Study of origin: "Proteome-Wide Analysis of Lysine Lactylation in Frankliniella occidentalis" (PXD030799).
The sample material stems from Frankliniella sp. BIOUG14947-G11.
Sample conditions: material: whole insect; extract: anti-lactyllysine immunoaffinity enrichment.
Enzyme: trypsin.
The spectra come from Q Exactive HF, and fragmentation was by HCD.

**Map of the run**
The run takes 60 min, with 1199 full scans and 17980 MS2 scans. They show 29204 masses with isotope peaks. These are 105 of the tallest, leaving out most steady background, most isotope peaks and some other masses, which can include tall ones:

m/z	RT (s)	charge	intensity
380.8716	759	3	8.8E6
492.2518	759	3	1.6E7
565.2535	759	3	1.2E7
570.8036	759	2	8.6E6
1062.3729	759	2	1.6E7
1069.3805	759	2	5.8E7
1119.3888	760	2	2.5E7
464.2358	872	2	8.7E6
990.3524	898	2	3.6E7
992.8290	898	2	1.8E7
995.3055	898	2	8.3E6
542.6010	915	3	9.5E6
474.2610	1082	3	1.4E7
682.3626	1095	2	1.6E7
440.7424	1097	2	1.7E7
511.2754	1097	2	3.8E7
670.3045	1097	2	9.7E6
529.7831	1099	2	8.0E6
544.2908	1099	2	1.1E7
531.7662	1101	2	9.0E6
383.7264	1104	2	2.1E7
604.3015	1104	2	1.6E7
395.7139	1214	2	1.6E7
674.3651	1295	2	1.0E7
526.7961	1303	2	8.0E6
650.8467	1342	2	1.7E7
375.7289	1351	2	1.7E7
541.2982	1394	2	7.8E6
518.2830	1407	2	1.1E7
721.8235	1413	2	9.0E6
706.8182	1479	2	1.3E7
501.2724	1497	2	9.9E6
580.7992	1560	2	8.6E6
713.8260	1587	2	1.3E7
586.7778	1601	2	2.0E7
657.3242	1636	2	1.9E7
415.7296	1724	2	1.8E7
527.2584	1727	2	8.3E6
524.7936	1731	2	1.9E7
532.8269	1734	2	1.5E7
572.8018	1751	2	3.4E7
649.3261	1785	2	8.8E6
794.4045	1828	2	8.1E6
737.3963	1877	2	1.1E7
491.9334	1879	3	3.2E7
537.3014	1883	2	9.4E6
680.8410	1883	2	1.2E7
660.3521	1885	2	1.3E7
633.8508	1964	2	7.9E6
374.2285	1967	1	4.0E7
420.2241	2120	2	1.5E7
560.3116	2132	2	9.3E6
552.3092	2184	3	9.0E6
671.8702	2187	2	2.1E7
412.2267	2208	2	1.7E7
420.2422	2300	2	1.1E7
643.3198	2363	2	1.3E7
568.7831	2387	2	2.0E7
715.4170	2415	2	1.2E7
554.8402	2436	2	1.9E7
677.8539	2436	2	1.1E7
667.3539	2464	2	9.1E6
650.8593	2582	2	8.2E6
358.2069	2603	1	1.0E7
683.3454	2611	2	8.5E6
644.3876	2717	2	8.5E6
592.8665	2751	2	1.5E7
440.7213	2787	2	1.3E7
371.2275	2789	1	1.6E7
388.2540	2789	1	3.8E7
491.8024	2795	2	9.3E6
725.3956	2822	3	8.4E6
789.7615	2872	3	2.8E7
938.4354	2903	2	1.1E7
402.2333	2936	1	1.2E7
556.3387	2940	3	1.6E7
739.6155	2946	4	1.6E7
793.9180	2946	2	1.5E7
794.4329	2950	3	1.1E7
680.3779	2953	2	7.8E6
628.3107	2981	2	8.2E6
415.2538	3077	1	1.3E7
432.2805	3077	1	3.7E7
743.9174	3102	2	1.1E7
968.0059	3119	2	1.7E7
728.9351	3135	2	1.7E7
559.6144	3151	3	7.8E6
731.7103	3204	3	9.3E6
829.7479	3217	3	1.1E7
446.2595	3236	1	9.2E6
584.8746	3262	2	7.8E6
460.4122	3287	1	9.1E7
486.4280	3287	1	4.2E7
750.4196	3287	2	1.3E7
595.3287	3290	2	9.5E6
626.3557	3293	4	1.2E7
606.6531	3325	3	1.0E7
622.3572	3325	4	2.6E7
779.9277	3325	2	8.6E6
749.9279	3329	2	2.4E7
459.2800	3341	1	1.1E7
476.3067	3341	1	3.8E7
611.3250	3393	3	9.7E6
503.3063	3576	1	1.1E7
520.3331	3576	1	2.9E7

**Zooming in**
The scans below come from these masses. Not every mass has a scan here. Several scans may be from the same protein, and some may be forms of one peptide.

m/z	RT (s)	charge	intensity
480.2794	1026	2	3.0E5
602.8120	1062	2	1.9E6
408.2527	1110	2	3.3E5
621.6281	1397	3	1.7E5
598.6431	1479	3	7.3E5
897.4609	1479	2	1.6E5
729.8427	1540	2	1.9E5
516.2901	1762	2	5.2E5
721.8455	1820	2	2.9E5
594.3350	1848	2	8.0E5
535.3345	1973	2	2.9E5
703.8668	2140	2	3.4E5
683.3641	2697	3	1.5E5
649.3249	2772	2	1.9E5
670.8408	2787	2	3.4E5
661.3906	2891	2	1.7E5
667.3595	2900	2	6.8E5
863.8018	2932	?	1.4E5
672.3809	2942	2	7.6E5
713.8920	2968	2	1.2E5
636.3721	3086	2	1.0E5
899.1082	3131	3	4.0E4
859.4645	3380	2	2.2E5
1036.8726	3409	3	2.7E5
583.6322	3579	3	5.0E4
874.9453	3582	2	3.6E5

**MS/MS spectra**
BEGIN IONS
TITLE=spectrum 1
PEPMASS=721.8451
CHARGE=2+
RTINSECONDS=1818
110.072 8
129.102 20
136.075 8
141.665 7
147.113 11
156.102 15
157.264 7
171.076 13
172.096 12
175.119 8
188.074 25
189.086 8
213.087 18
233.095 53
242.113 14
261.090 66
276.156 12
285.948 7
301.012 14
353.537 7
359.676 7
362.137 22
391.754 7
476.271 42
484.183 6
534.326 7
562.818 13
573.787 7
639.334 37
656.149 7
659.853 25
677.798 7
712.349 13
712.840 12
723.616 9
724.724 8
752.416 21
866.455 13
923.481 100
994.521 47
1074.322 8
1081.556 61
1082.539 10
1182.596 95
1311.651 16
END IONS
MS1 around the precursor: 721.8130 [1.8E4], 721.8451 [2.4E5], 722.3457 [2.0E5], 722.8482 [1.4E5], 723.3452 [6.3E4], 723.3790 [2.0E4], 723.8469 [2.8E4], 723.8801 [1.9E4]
Peak identities: y(1)-H2O+ 129.102; immonium Y 136.075; y(1)+ 147.113; internal TS-H2O 171.076; internal TS 189.086; a(2)+ 233.095; b(2)+ 261.090; y(2)+ 276.156; b(3)+ 362.137; y(3)+ 476.271; y(4)+ 639.334; p-H2O++ 712.840; y(5)+ 752.416; y(6)+ 866.455; y(7)+ 923.481; y(8)+ 994.521; y(9)+ 1081.556; y(10)+ 1182.596; y(11)+ 1311.651
Leading candidate: METSAGNLYK[+72.0211]EK
Match confidence: 0.90
Not ruled out: -
Source protein: Pyruvate dehydrogenase E1 component subunit alpha (LOC113210287, A0A6J1SZS7, Frankliniella occidentalis)

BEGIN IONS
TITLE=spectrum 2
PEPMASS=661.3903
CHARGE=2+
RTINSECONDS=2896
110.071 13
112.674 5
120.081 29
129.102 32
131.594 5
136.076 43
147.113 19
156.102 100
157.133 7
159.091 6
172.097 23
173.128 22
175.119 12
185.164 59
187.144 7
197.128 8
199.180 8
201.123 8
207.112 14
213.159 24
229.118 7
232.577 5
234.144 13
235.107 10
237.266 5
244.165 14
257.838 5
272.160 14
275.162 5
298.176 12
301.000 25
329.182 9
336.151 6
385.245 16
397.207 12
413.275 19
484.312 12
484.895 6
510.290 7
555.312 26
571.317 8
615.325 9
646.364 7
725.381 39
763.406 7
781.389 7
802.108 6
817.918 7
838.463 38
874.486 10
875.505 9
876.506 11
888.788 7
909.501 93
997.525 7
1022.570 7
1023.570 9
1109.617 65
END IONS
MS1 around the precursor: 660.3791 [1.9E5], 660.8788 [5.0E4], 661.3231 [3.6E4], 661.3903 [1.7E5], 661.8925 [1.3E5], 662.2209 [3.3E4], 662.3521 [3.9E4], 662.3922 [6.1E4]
Peak identities: y(1)-H2O+ 129.102; immonium Y 136.076; y(1)+ 147.113; internal LS-CO 173.128; a(2)+ 185.164; internal LS 201.123; b(2)+ 213.159; y(2)+ 234.144; internal K[+72.0211]A-CO 244.165; internal K[+72.0211]A 272.160; internal LSQ 329.182; internal K[+72.0211]AL 385.245; y(3)+ 397.207; b(3)+ 413.275; b(4)+ 484.312; y(4)+ 510.290; y(9)++ 555.312; y(6)+ 725.381; y(7)+ 838.463; y(8)+ 909.501; y(9)+ 1109.617
Leading candidate: LVK[+72.0211]ALSQLYSK
Match confidence: 0.90
Not ruled out: -
Source protein: Kynurenine aminotransferase (LOC113209061, A0A6J1SMM7, Frankliniella occidentalis)

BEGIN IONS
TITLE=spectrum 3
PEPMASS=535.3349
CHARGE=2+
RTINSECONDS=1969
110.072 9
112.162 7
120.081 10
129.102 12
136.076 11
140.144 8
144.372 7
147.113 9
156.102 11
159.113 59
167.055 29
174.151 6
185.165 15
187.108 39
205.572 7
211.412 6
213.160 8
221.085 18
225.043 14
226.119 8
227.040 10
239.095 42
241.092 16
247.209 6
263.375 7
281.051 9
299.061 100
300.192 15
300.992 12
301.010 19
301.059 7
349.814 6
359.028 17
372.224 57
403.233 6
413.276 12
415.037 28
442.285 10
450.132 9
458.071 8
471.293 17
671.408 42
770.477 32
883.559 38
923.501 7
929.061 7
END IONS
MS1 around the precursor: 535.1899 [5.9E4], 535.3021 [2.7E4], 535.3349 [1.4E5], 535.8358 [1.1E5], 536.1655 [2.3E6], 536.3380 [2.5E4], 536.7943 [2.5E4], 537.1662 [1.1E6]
Peak identities: y(1)-H2O+ 129.102; y(1)+ 147.113; a(2)+ 159.113; b(2)+ 187.108; b(3)+ 300.192; y(3)+ 372.224; internal IVK[+72.0211] 413.276; y(7)++ 442.285; y(4)+ 471.293; y(5)+ 671.408; y(6)+ 770.477; y(7)+ 883.559
Leading candidate: SVIVK[+72.0211]VPQK
Match confidence: 0.90
Not ruled out: -
Source protein: Aldehyde dehydrogenase, mitochondrial (LOC113202362, A0A6J1RTK4, Frankliniella occidentalis)

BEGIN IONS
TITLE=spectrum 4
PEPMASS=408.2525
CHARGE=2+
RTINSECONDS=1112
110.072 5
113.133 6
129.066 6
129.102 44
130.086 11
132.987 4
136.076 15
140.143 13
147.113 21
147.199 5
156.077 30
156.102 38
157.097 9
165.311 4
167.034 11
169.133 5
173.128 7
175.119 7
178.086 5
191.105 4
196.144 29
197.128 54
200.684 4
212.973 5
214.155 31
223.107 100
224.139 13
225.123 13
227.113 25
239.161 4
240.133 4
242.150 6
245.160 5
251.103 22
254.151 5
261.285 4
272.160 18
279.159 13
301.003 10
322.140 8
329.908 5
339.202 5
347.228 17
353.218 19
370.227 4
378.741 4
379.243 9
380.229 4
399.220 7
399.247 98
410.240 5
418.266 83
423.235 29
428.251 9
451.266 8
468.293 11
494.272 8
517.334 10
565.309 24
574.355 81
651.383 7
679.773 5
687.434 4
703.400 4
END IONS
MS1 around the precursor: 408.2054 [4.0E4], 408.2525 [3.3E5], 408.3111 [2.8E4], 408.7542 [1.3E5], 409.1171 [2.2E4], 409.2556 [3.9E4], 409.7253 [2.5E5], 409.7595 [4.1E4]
Peak identities: y(1)-H2O+ 129.102; y(1)-NH3+ 130.086; y(1)+ 147.113; a(2)+ 214.155; b(2)-H2O+ 224.139; b(2)-NH3+ 225.123; b(2)+ 242.150; y(2)+ 347.228; b(4)-H2O+ 380.229; p-H2O++ 399.247; y(3)+ 418.266; internal GVAK[+72.0211] 428.251; b(5)-H2O+ 451.266; y(4)+ 517.334; y(5)+ 574.355; b(6)-H2O+ 651.383; y(6)+ 687.434
Leading candidate: QLGVAK[+72.0211]K
Match confidence: 0.90
Not ruled out: -
Source protein: Amidophosphoribosyltransferase (LOC113205887, A0A6J1SFS0, Frankliniella occidentalis)

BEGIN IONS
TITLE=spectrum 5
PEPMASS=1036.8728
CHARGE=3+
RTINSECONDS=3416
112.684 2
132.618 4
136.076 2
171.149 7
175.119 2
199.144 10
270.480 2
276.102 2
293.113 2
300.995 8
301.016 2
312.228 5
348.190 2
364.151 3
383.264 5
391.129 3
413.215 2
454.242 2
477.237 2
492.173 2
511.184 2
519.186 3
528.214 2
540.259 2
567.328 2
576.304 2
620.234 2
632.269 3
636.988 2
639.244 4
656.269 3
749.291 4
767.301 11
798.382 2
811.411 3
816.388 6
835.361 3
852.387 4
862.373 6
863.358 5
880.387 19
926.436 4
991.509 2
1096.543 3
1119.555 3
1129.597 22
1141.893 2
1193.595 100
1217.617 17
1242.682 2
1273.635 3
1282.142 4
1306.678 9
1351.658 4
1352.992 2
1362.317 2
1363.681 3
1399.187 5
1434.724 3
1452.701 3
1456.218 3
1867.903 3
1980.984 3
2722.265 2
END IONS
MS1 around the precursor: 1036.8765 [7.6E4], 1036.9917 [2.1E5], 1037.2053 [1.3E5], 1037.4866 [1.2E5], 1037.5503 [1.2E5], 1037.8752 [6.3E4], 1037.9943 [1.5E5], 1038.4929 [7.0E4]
Peak identities: immonium Y 136.076; a(2)+ 171.149; b(2)+ 199.144; internal YE 293.113; b(3)+ 312.228; internal IAY 348.190; internal AYE 364.151; b(4)+ 383.264; y(3)+ 413.215; internal PVWA 454.242; internal IAYE 477.237; y(9)-NH3++ 540.259; internal PVWAI 567.328; y(9)+ 1096.543; y(20)++ 1119.555; y(10)+ 1193.595; y(22)++ 1217.617; y(23)-NH3++ 1273.635; y(23)++ 1282.142; y(12)+ 1351.658; y(24)++ 1363.681; y(25)++ 1399.187; y(13)+ 1452.701; y(17)+ 1867.903; y(18)+ 1980.984
Leading candidate: VVIAYEPVWAIGTGK[+72.0211]TASPQQAQEVHEK
Match confidence: 0.35
Not ruled out: -
Source protein: Triosephosphate isomerase (LOC113203496, A0A6J1RYY9, Frankliniella occidentalis), if the peptide is right

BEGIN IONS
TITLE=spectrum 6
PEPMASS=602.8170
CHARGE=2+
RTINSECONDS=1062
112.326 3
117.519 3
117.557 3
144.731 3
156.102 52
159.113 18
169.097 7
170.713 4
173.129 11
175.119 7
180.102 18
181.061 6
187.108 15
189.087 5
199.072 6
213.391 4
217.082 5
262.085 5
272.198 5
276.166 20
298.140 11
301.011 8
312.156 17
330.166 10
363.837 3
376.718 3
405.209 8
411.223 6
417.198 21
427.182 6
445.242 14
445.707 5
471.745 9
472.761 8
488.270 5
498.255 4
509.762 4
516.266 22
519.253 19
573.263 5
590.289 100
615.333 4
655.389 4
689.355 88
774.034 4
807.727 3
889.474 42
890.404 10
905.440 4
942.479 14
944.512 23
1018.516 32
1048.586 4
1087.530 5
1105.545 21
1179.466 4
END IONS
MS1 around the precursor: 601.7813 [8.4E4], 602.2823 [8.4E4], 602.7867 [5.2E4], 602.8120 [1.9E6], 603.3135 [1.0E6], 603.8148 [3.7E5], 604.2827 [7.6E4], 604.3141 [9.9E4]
Peak identities: a(2)+ 159.113; b(2)-H2O+ 169.097; y(1)+ 175.119; b(2)+ 187.108; internal SE-CO 189.087; internal SE-H2O 199.072; internal SE 217.082; y(2)+ 276.166; b(3)-H2O+ 298.140; internal EK[+72.0211]-H2O 312.156; internal EK[+72.0211] 330.166; y(3)+ 405.209; internal SEK[+72.0211] 417.198; y(7)++ 445.242; a(4)+ 488.270; b(4)-H2O+ 498.255; y(8)++ 509.762; b(4)+ 516.266; y(4)+ 519.253; y(5)-NH3+ 573.263; y(5)+ 590.289; b(5)+ 615.333; y(6)+ 689.355; y(7)+ 889.474; y(8)+ 1018.516; y(9)-H2O+ 1087.530; y(9)+ 1105.545
Leading candidate: VSEK[+72.0211]VANETR
Match confidence: 0.90
Not ruled out: -
Source protein: Triosephosphate isomerase (LOC113203496, A0A6J1RYY9, Frankliniella occidentalis)

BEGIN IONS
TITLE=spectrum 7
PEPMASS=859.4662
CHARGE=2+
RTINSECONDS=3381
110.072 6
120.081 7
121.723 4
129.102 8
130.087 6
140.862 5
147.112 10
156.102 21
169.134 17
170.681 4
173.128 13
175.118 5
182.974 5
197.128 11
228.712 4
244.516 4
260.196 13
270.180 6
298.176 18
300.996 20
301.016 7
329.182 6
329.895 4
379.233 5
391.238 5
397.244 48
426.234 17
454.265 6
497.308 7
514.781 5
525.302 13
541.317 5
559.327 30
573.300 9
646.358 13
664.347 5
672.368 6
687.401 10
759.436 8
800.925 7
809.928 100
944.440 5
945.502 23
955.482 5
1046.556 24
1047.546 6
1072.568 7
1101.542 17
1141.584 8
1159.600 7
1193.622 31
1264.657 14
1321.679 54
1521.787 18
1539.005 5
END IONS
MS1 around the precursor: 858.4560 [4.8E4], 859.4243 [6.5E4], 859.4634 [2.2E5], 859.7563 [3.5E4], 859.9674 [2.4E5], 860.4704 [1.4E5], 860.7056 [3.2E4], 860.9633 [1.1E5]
Peak identities: immonium F 120.081; y(1)-H2O+ 129.102; y(1)-NH3+ 130.087; y(1)+ 147.112; a(2)+ 169.134; b(2)+ 197.128; y(2)+ 260.196; internal PK[+72.0211]-CO 270.180; internal PK[+72.0211] 298.176; internal K[+72.0211]GA 329.182; b(3)-H2O+ 379.233; y(3)+ 391.238; b(3)+ 397.244; internal PK[+72.0211]GA 426.234; b(4)+ 454.265; a(5)+ 497.308; b(5)+ 525.302; y(5)+ 559.327; internal PK[+72.0211]GAF 573.300; y(6)+ 646.358; b(13)++ 664.347; b(6)+ 672.368; y(7)+ 759.436; y(15)-H2O++ 800.925; y(15)++ 809.928; y(9)+ 945.502; y(10)+ 1046.556; b(10)+ 1072.568; b(11)-H2O+ 1141.584; b(11)+ 1159.600; y(11)+ 1193.622; y(12)+ 1264.657; y(13)+ 1321.679; y(14)+ 1521.787
Leading candidate: VPK[+72.0211]GAFTGEISPAMLK
Match confidence: 0.90
Not ruled out: -
Source protein: Triosephosphate isomerase (LOC113203496, A0A6J1RYY9, Frankliniella occidentalis)

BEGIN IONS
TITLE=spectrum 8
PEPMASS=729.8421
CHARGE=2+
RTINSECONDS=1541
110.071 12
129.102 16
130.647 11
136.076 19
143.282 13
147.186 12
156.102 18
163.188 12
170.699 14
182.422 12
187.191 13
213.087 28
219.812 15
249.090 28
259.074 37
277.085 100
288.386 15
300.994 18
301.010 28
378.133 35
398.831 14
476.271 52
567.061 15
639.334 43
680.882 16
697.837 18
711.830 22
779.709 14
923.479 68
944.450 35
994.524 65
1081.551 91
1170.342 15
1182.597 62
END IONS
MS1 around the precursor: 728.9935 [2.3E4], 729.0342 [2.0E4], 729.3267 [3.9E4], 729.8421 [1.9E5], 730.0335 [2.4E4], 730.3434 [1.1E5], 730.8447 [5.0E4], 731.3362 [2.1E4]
Against scan 1, this peptide measures about 15.99 Da heavier. The peaks in common include that scan's y(3)+, y(4)+, y(7)+, y(8)+, y(9)+ and y(10)+. Moved by the same mass: scan 1's b(2)+ to 277.085, b(3)+ to 378.133.
Peak identities: y(1)-H2O+ 129.102; immonium Y 136.076; b(2)-CH4SO+ 213.087; a(2)+ 249.090; b(2)-H2O+ 259.074; b(2)+ 277.085; b(3)+ 378.133; y(3)+ 476.271; y(4)+ 639.334; p-CH4SO++ 697.837; y(7)+ 923.479; y(8)+ 994.524; y(9)+ 1081.551; y(10)+ 1182.597
Leading candidate: M[+15.9949]ETSAGNLYK[+72.0211]EK
Match confidence: 0.85
Not ruled out: M[+15.9949]ETSAGNLYKEK[+72.0211] (0.05)
Source protein: Pyruvate dehydrogenase E1 component subunit alpha (LOC113210287, A0A6J1SZS7, Frankliniella occidentalis)

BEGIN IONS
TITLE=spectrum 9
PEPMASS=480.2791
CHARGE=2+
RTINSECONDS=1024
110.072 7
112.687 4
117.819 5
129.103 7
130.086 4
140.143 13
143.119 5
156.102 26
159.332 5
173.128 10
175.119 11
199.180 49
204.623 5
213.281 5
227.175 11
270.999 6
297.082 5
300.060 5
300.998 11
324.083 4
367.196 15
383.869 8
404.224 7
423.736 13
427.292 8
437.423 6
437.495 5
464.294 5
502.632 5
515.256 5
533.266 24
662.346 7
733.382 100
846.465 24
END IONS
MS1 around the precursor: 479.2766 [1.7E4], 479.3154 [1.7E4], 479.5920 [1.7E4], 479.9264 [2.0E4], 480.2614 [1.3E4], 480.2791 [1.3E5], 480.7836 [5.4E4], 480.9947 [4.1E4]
Peak identities: y(1)+ 175.119; a(2)+ 199.180; b(2)+ 227.175; y(5)++ 367.196; y(3)+ 404.224; y(6)++ 423.736; b(3)+ 427.292; y(4)-H2O+ 515.256; y(4)+ 533.266; y(5)+ 733.382; y(6)+ 846.465
Leading candidate: IIK[+72.0211]ETQR
Match confidence: 0.90
Not ruled out: -
Source protein: Ubiquitin-conjugating enzyme E2 N (LOC113203156, A0A6J1RWY7, Frankliniella occidentalis)

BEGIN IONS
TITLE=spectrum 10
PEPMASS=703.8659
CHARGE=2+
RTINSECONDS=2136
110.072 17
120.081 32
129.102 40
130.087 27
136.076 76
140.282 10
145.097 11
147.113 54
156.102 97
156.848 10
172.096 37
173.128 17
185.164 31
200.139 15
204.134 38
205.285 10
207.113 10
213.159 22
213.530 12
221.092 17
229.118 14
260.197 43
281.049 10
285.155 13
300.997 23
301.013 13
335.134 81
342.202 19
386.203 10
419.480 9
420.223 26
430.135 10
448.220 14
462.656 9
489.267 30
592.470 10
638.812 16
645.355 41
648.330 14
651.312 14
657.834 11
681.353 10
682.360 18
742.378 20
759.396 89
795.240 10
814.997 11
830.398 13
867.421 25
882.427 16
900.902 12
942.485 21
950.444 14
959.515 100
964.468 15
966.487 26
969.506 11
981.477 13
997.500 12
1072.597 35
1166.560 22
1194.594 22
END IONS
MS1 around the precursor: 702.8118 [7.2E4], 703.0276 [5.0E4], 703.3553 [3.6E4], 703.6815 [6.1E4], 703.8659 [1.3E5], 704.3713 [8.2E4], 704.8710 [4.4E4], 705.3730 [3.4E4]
Peak identities: y(1)-H2O+ 129.102; y(1)-NH3+ 130.087; immonium Y 136.076; y(1)+ 147.113; b(2)+ 221.092; internal DI 229.118; y(2)+ 260.197; internal GNL 285.155; b(3)+ 335.134; a(4)+ 420.223; b(4)+ 448.220; y(4)+ 489.267; y(6)+ 645.355; b(5)+ 648.330; y(7)-NH3+ 742.378; y(7)+ 759.396; y(8)-NH3+ 942.485; y(8)+ 959.515; y(9)+ 1072.597
Leading candidate: YGNLK[+72.0211]NGVNDIK
Match confidence: 0.90
Not ruled out: -
Source protein: cAMP-dependent protein kinase (LOC113217618, A0A6J1TIN2, Frankliniella occidentalis)

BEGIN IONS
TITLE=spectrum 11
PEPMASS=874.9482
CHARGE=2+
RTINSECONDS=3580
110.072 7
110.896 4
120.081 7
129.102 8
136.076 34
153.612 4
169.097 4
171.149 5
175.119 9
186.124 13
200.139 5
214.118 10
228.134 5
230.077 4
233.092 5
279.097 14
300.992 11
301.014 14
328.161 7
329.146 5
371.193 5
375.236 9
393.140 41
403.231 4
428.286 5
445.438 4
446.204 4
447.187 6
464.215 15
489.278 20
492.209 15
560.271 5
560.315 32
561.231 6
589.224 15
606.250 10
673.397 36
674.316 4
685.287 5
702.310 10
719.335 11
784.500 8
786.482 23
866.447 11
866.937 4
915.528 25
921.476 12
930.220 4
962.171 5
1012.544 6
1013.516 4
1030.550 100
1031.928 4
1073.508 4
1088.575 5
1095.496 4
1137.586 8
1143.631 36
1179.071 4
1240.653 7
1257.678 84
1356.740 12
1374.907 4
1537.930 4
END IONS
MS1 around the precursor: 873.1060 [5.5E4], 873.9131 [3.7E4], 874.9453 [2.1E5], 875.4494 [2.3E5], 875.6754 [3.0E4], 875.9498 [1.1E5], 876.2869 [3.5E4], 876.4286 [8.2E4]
Peak identities: immonium Y 136.076; y(1)+ 175.119; internal NV-CO 186.124; internal NI-CO 200.139; internal NV 214.118; internal NI 228.134; internal DN 230.077; b(2)+ 279.097; internal NVN 328.161; internal DNV 329.146; y(2)+ 375.236; b(3)+ 393.140; a(4)+ 464.215; y(3)+ 489.278; b(4)+ 492.209; y(4)+ 560.315; b(5)-NH3+ 589.224; b(5)+ 606.250; y(5)+ 673.397; b(6)-NH3+ 702.310; b(6)+ 719.335; y(6)+ 786.482; y(7)+ 915.528; y(8)-H2O+ 1012.544; y(8)-NH3+ 1013.516; y(8)+ 1030.550; y(9)+ 1143.631; y(10)-NH3+ 1240.653; y(10)+ 1257.678; y(11)+ 1356.740
Leading candidate: YDNVNIDEILANK[+72.0211]R
Match confidence: 0.90
Not ruled out: -
Source protein: Ejaculatory bulb-specific protein 3 (LOC113207285, A0A6J1SFU6, Frankliniella occidentalis)

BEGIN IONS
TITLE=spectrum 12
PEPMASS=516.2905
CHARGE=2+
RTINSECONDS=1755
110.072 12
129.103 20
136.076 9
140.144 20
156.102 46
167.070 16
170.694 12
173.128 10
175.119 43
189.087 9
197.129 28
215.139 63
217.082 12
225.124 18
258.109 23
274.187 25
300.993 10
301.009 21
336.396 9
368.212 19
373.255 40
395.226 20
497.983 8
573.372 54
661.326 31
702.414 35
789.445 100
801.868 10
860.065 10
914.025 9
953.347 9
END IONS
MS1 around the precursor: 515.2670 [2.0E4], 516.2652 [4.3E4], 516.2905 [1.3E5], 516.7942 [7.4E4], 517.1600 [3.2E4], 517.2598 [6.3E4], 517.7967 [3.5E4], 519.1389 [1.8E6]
Peak identities: y(1)+ 175.119; internal SE-CO 189.087; a(2)+ 215.139; internal SE 217.082; b(2)-H2O+ 225.124; y(2)+ 274.187; y(3)+ 373.255; y(6)++ 395.226; y(4)+ 573.372; y(5)+ 702.414; y(6)+ 789.445
Leading candidate: ELSEK[+72.0211]VVR
Match confidence: 0.90
Not ruled out: -
Source protein: Ejaculatory bulb-specific protein 3 (LOC113207285, A0A6J1SFU6, Frankliniella occidentalis)

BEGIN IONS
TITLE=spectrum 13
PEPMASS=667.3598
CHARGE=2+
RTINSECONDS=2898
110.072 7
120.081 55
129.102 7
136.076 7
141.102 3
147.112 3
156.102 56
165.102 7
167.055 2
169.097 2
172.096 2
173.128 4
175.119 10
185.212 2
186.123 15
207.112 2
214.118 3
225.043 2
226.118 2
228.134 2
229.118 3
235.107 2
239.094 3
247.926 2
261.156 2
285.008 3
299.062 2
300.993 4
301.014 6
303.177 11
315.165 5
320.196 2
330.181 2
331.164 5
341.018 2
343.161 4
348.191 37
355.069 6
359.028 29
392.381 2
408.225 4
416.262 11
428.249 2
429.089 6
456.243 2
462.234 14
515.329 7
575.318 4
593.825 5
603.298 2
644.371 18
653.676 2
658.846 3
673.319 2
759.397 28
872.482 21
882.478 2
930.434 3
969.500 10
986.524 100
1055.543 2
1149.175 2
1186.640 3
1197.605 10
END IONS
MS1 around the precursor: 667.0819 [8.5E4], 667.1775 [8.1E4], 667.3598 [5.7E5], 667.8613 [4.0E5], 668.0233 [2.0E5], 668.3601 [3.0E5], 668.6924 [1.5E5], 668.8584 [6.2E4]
Peak identities: immonium F 120.081; y(1)+ 175.119; internal NL 228.134; internal LD 229.118; y(2)+ 303.177; internal K[+72.0211]N 315.165; a(2)+ 320.196; b(2)-H2O+ 330.181; b(2)-NH3+ 331.164; internal NLD 343.161; b(2)+ 348.191; y(3)+ 416.262; internal K[+72.0211]NL 428.249; b(3)+ 462.234; y(4)+ 515.329; b(4)+ 575.318; y(9)++ 593.825; y(5)+ 644.371; p-NH3++ 658.846; b(5)-NH3+ 673.319; y(6)+ 759.397; y(7)+ 872.482; y(8)-NH3+ 969.500; y(8)+ 986.524; y(9)+ 1186.640
Leading candidate: FK[+72.0211]NLDEVIQR
Match confidence: 0.90
Not ruled out: -
Source protein: Aldehyde dehydrogenase, mitochondrial (LOC113202362, A0A6J1RTK4, Frankliniella occidentalis)

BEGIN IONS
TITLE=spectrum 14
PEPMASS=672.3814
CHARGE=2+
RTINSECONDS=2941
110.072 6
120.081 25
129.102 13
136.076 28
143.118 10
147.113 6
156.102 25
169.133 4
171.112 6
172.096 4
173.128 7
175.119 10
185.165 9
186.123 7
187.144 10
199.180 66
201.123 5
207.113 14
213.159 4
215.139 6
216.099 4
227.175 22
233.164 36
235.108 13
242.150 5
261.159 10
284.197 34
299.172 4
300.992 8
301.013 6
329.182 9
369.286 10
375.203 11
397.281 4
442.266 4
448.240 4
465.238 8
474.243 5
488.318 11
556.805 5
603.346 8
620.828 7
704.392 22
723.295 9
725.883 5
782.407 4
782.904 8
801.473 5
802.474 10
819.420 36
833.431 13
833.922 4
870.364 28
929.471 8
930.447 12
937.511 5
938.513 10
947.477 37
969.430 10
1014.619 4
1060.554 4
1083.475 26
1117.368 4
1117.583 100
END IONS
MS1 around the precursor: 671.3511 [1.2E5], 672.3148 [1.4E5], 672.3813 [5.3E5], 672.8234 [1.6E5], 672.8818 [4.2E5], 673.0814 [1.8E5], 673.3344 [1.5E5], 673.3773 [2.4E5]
Peak identities: internal IG-CO 143.118; internal IG 171.112; y(1)+ 175.119; a(2)+ 199.180; b(2)+ 227.175; internal LQ 242.150; b(3)+ 284.197; internal GLQ 299.172; a(4)+ 369.286; b(4)+ 397.281; y(7)-H2O++ 465.238; y(7)++ 474.243; y(3)+ 488.318; y(4)+ 603.346; y(5)+ 704.392; y(6)+ 819.420; y(7)-H2O+ 929.471; y(7)-NH3+ 930.447; y(7)+ 947.477; y(8)+ 1060.554; y(9)+ 1117.583
Leading candidate: LIGLQDTDK[+72.0211]LR
Match confidence: 0.90
Not ruled out: -
Source protein: Thioredoxin, mitochondrial (LOC113206015, A0A6J1SED9, Frankliniella occidentalis)

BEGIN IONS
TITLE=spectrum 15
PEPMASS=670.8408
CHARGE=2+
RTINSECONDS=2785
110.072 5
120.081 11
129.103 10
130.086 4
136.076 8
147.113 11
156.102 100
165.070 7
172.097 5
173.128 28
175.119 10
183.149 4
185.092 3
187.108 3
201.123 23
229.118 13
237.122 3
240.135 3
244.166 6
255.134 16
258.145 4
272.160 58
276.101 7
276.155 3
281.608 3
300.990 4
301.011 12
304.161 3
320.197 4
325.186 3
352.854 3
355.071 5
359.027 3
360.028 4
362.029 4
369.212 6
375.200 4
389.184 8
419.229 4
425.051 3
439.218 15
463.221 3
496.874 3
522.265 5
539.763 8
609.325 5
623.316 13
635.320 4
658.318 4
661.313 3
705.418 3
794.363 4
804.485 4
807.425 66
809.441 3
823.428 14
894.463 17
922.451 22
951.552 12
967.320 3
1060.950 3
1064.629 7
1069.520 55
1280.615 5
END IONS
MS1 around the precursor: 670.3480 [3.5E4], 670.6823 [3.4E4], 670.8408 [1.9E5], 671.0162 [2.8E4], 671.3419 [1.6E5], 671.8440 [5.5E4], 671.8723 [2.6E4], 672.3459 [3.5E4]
Peak identities: immonium F 120.081; y(1)-H2O+ 129.103; y(1)-NH3+ 130.086; immonium Y 136.076; y(1)+ 147.113; a(2)+ 244.166; b(2)-NH3+ 255.134; y(2)-H2O+ 258.145; b(2)+ 272.160; y(2)+ 276.155; internal PTGI 369.212; b(3)+ 419.229; y(3)+ 439.218; internal K[+72.0211]FD 463.221; y(5)+ 609.325; y(10)++ 635.320; y(7)+ 807.425; y(8)+ 922.451; y(9)+ 1069.520
Leading candidate: AK[+72.0211]FDPTGIYEK
Match confidence: 0.90
Not ruled out: -
Source protein: Ejaculatory bulb-specific protein 3 (LOC113207285, A0A6J1SFU6, Frankliniella occidentalis)

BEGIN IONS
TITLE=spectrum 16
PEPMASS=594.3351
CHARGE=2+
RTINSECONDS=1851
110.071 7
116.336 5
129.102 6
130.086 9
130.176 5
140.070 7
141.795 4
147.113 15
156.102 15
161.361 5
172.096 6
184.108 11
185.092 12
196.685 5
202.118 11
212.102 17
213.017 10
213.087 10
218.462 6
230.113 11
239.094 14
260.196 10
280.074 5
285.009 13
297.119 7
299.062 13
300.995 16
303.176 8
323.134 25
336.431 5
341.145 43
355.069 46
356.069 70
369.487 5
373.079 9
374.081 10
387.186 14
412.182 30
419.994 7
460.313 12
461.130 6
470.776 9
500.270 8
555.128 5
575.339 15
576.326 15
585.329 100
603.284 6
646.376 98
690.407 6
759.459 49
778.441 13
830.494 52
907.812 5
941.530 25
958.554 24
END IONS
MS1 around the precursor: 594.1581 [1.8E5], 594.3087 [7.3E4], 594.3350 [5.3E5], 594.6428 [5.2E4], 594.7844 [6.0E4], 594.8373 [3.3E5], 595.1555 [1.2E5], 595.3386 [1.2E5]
Peak identities: y(1)-H2O+ 129.102; y(1)-NH3+ 130.086; y(1)+ 147.113; a(2)+ 202.118; b(2)-H2O+ 212.102; b(2)-NH3+ 213.087; b(2)+ 230.113; y(2)+ 260.196; b(3)-NH3+ 341.145; internal ADK[+72.0211] 387.186; b(4)-NH3+ 412.182; y(3)+ 460.313; y(8)-H2O++ 470.776; internal IADK[+72.0211] 500.270; y(4)+ 575.339; p-H2O++ 585.329; y(5)+ 646.376; y(6)+ 759.459; y(7)+ 830.494; y(8)-NH3+ 941.530; y(8)+ 958.554
Leading candidate: QTQAIADK[+72.0211]IK
Match confidence: 0.90
Not ruled out: -
Source protein: Triosephosphate isomerase (LOC113203496, A0A6J1RYY9, Frankliniella occidentalis)

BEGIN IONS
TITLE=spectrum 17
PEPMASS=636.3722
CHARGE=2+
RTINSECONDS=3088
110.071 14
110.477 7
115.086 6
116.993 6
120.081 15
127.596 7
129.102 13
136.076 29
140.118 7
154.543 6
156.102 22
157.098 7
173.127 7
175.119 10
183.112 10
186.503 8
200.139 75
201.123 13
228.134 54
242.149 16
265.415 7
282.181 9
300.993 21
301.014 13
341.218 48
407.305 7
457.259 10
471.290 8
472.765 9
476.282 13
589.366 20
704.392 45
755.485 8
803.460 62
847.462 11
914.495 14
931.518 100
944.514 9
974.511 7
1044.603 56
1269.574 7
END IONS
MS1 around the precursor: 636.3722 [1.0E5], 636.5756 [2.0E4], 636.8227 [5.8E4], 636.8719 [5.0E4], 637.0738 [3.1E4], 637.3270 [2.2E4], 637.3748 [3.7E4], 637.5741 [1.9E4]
Peak identities: y(1)+ 175.119; a(2)+ 200.139; b(2)+ 228.134; internal LQ 242.149; b(3)+ 341.218; y(7)-H2O++ 457.259; y(3)+ 476.282; y(4)+ 589.366; y(5)+ 704.392; y(6)+ 803.460; y(7)-NH3+ 914.495; y(7)+ 931.518; y(8)+ 1044.603
Leading candidate: NLLQVDLTK[+72.0211]R
Match confidence: 0.90
Not ruled out: -
Source protein: cAMP-dependent protein kinase (LOC113217618, A0A6J1TIN2, Frankliniella occidentalis)

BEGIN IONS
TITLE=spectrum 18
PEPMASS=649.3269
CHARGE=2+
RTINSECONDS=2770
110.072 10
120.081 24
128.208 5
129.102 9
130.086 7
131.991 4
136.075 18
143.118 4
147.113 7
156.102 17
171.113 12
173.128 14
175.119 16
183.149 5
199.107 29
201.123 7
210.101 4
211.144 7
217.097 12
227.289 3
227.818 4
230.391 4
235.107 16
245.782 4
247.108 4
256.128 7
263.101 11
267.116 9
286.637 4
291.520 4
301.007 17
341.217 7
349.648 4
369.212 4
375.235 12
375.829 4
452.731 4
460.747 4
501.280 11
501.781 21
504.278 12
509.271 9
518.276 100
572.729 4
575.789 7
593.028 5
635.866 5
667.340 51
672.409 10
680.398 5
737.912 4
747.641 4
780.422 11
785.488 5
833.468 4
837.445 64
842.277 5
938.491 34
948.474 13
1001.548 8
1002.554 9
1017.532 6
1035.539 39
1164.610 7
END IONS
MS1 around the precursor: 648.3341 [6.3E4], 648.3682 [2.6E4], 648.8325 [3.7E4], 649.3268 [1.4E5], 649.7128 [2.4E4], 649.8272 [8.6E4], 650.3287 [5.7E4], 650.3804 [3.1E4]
Peak identities: immonium F 120.081; immonium Y 136.075; internal GI-CO 143.118; internal GI 171.113; y(1)+ 175.119; internal PT 199.107; a(2)+ 235.107; internal PTG 256.128; b(2)+ 263.101; internal PTGI 369.212; y(2)+ 375.235; y(7)-H2O++ 460.747; y(3)+ 504.278; y(8)-H2O++ 509.271; y(8)++ 518.276; y(9)++ 575.789; y(4)+ 667.340; y(5)+ 780.422; y(6)+ 837.445; y(7)+ 938.491; y(8)-H2O+ 1017.532; y(8)+ 1035.539
Leading candidate: FDPTGIYEK[+72.0211]R
Match confidence: 0.90
Not ruled out: -
Source protein: Ejaculatory bulb-specific protein 3 (LOC113207285, A0A6J1SFU6, Frankliniella occidentalis)

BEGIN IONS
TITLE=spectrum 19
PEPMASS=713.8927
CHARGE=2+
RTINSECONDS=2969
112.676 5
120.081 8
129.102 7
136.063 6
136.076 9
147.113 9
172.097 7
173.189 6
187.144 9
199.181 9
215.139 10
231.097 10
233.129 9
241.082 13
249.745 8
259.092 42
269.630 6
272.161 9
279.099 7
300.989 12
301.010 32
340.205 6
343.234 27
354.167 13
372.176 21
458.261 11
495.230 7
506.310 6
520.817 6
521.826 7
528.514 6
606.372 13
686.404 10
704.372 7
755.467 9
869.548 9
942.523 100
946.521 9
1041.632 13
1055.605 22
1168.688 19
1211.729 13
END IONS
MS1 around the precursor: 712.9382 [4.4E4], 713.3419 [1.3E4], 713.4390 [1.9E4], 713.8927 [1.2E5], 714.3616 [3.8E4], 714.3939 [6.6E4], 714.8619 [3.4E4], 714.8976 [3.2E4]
Peak identities: y(1)-H2O+ 129.102; y(1)+ 147.113; a(2)+ 231.097; b(2)-H2O+ 241.082; b(2)+ 259.092; y(3)+ 343.234; b(3)-H2O+ 354.167; b(3)+ 372.176; y(4)+ 458.261; y(8)+ 942.523; y(9)+ 1055.605; y(10)+ 1168.688
Leading candidate: EELIGNK[+72.0211]LDPVK
Match confidence: 0.90
Not ruled out: -
Source protein: Amidophosphoribosyltransferase (LOC113205887, A0A6J1SFS0, Frankliniella occidentalis)

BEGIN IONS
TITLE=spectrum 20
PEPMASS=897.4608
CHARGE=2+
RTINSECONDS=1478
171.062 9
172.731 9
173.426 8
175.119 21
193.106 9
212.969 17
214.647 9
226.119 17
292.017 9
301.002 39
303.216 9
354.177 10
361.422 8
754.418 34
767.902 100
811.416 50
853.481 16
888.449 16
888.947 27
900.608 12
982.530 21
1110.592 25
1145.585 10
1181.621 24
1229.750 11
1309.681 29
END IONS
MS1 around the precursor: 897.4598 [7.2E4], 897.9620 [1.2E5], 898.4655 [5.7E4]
Peak identities: y(1)+ 175.119; internal PQ 226.119; internal PQQ 354.177; y(5)+ 754.418; y(12)++ 767.902; y(13)++ 811.416; y(6)+ 853.481; p-H2O++ 888.449; p-NH3++ 888.947; y(7)+ 982.530; y(8)+ 1110.592; y(9)+ 1181.621; y(10)+ 1309.681
Leading candidate: TASPQQAQEVHEK[+72.0211]LR
Match confidence: 0.90
Not ruled out: -
Source protein: Triosephosphate isomerase (LOC113203496, A0A6J1RYY9, Frankliniella occidentalis)

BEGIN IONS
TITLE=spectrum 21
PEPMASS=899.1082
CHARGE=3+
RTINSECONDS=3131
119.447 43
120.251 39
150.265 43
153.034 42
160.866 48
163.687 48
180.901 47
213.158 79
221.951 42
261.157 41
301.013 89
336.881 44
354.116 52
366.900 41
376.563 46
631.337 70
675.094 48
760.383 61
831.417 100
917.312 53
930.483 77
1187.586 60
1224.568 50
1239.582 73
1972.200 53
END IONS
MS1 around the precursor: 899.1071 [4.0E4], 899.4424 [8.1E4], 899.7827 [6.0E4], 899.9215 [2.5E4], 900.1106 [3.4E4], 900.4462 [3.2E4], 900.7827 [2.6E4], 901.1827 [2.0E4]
Peak identities: y(3)+ 261.157; y(6)+ 631.337; y(7)+ 760.383; y(8)+ 831.417; y(9)+ 930.483; y(12)+ 1187.586
Leading candidate: SSSGK[+86.0368]TFQTIN[+0.9840]PATGEAVAEIQEGGK selected as M+1
Match confidence: 0.30
Not ruled out: SSSGK[+86.0368]TFQ[+0.9840]TINPATGEAVAEIQEGGK selected as M+1 (0.10)
Source protein: Aldehyde dehydrogenase, mitochondrial (LOC113202362, A0A6J1RTK4, Frankliniella occidentalis), if the peptide is right

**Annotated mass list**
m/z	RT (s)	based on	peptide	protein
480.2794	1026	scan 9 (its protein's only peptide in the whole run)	IIK[+72.0211]ETQR	Ubiquitin-conjugating enzyme E2 N (A0A6J1RWY7) (rests on one peptide)
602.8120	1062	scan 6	VSEK[+72.0211]VANETR	Triosephosphate isomerase (A0A6J1RYY9)
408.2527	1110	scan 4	QLGVAK[+72.0211]K	Amidophosphoribosyltransferase (A0A6J1SFS0)
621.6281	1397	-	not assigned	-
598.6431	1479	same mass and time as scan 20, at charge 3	TASPQQAQEVHEK[+72.0211]LR	Triosephosphate isomerase (A0A6J1RYY9)
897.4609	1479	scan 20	TASPQQAQEVHEK[+72.0211]LR	Triosephosphate isomerase (A0A6J1RYY9)
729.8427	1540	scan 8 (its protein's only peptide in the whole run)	M[+15.9949]ETSAGNLYK[+72.0211]EK (site uncertain)	Pyruvate dehydrogenase E1 component subunit alpha (A0A6J1SZS7) (rests on one peptide)
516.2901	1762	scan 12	ELSEK[+72.0211]VVR	Ejaculatory bulb-specific protein 3 (A0A6J1SFU6)
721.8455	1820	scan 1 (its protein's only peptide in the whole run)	METSAGNLYK[+72.0211]EK	Pyruvate dehydrogenase E1 component subunit alpha (A0A6J1SZS7) (rests on one peptide)
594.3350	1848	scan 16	QTQAIADK[+72.0211]IK	Triosephosphate isomerase (A0A6J1RYY9)
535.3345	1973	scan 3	SVIVK[+72.0211]VPQK	Aldehyde dehydrogenase, mitochondrial (A0A6J1RTK4)
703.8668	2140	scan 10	YGNLK[+72.0211]NGVNDIK	cAMP-dependent protein kinase (A0A6J1TIN2)
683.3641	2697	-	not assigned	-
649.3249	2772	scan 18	FDPTGIYEK[+72.0211]R	Ejaculatory bulb-specific protein 3 (A0A6J1SFU6)
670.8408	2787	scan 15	AK[+72.0211]FDPTGIYEK	Ejaculatory bulb-specific protein 3 (A0A6J1SFU6)
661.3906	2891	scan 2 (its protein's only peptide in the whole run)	LVK[+72.0211]ALSQLYSK	Kynurenine aminotransferase (A0A6J1SMM7) (rests on one peptide)
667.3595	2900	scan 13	FK[+72.0211]NLDEVIQR	Aldehyde dehydrogenase, mitochondrial (A0A6J1RTK4)
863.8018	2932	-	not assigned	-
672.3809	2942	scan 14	LIGLQDTDK[+72.0211]LR	Thioredoxin, mitochondrial (A0A6J1SED9)
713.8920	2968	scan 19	EELIGNK[+72.0211]LDPVK	Amidophosphoribosyltransferase (A0A6J1SFS0)
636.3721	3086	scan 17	NLLQVDLTK[+72.0211]R	cAMP-dependent protein kinase (A0A6J1TIN2)
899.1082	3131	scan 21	SSSGK[+86.0368]TFQTIN[+0.9840]PATGEAVAEIQEGGK selected as M+1 (only a guess)	Aldehyde dehydrogenase, mitochondrial (A0A6J1RTK4), if the peptide is right
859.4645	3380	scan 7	VPK[+72.0211]GAFTGEISPAMLK	Triosephosphate isomerase (A0A6J1RYY9)
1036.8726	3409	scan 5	VVIAYEPVWAIGTGK[+72.0211]TASPQQAQEVHEK (only a guess)	Triosephosphate isomerase (A0A6J1RYY9), if the peptide is right
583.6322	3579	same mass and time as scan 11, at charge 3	YDNVNIDEILANK[+72.0211]R	Ejaculatory bulb-specific protein 3 (A0A6J1SFU6)
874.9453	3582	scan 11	YDNVNIDEILANK[+72.0211]R	Ejaculatory bulb-specific protein 3 (A0A6J1SFU6)

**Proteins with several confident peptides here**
- Scans 3 and 13: 2 peptides of Aldehyde dehydrogenase, mitochondrial (LOC113202362, A0A6J1RTK4, Frankliniella occidentalis). These scans cover residues 437-446 and 517-525 of its 527 residues. Scan 21 may belong here too.
- Scans 4 and 19: 2 peptides of Amidophosphoribosyltransferase (LOC113205887, A0A6J1SFS0, Frankliniella occidentalis). These scans cover residues 402-408 and 472-483 of its 534 residues.
- Scans 6, 7, 16 and 20: 4 peptides of Triosephosphate isomerase (LOC113203496, A0A6J1RYY9, Frankliniella occidentalis). These scans cover residues 68-83, 145-154, 174-188 and 195-204 of its 247 residues. Scan 5 may belong here too.
- Scans 10 and 17: 2 peptides of cAMP-dependent protein kinase (LOC113217618, A0A6J1TIN2, Frankliniella occidentalis). These scans cover residues 273-294 of its 352 residues.
- Scans 11, 12, 15 and 18: 4 peptides of Ejaculatory bulb-specific protein 3 (LOC113207285, A0A6J1SFU6, Frankliniella occidentalis). These scans cover residues 31-44, 89-96 and 111-122 of its 134 residues.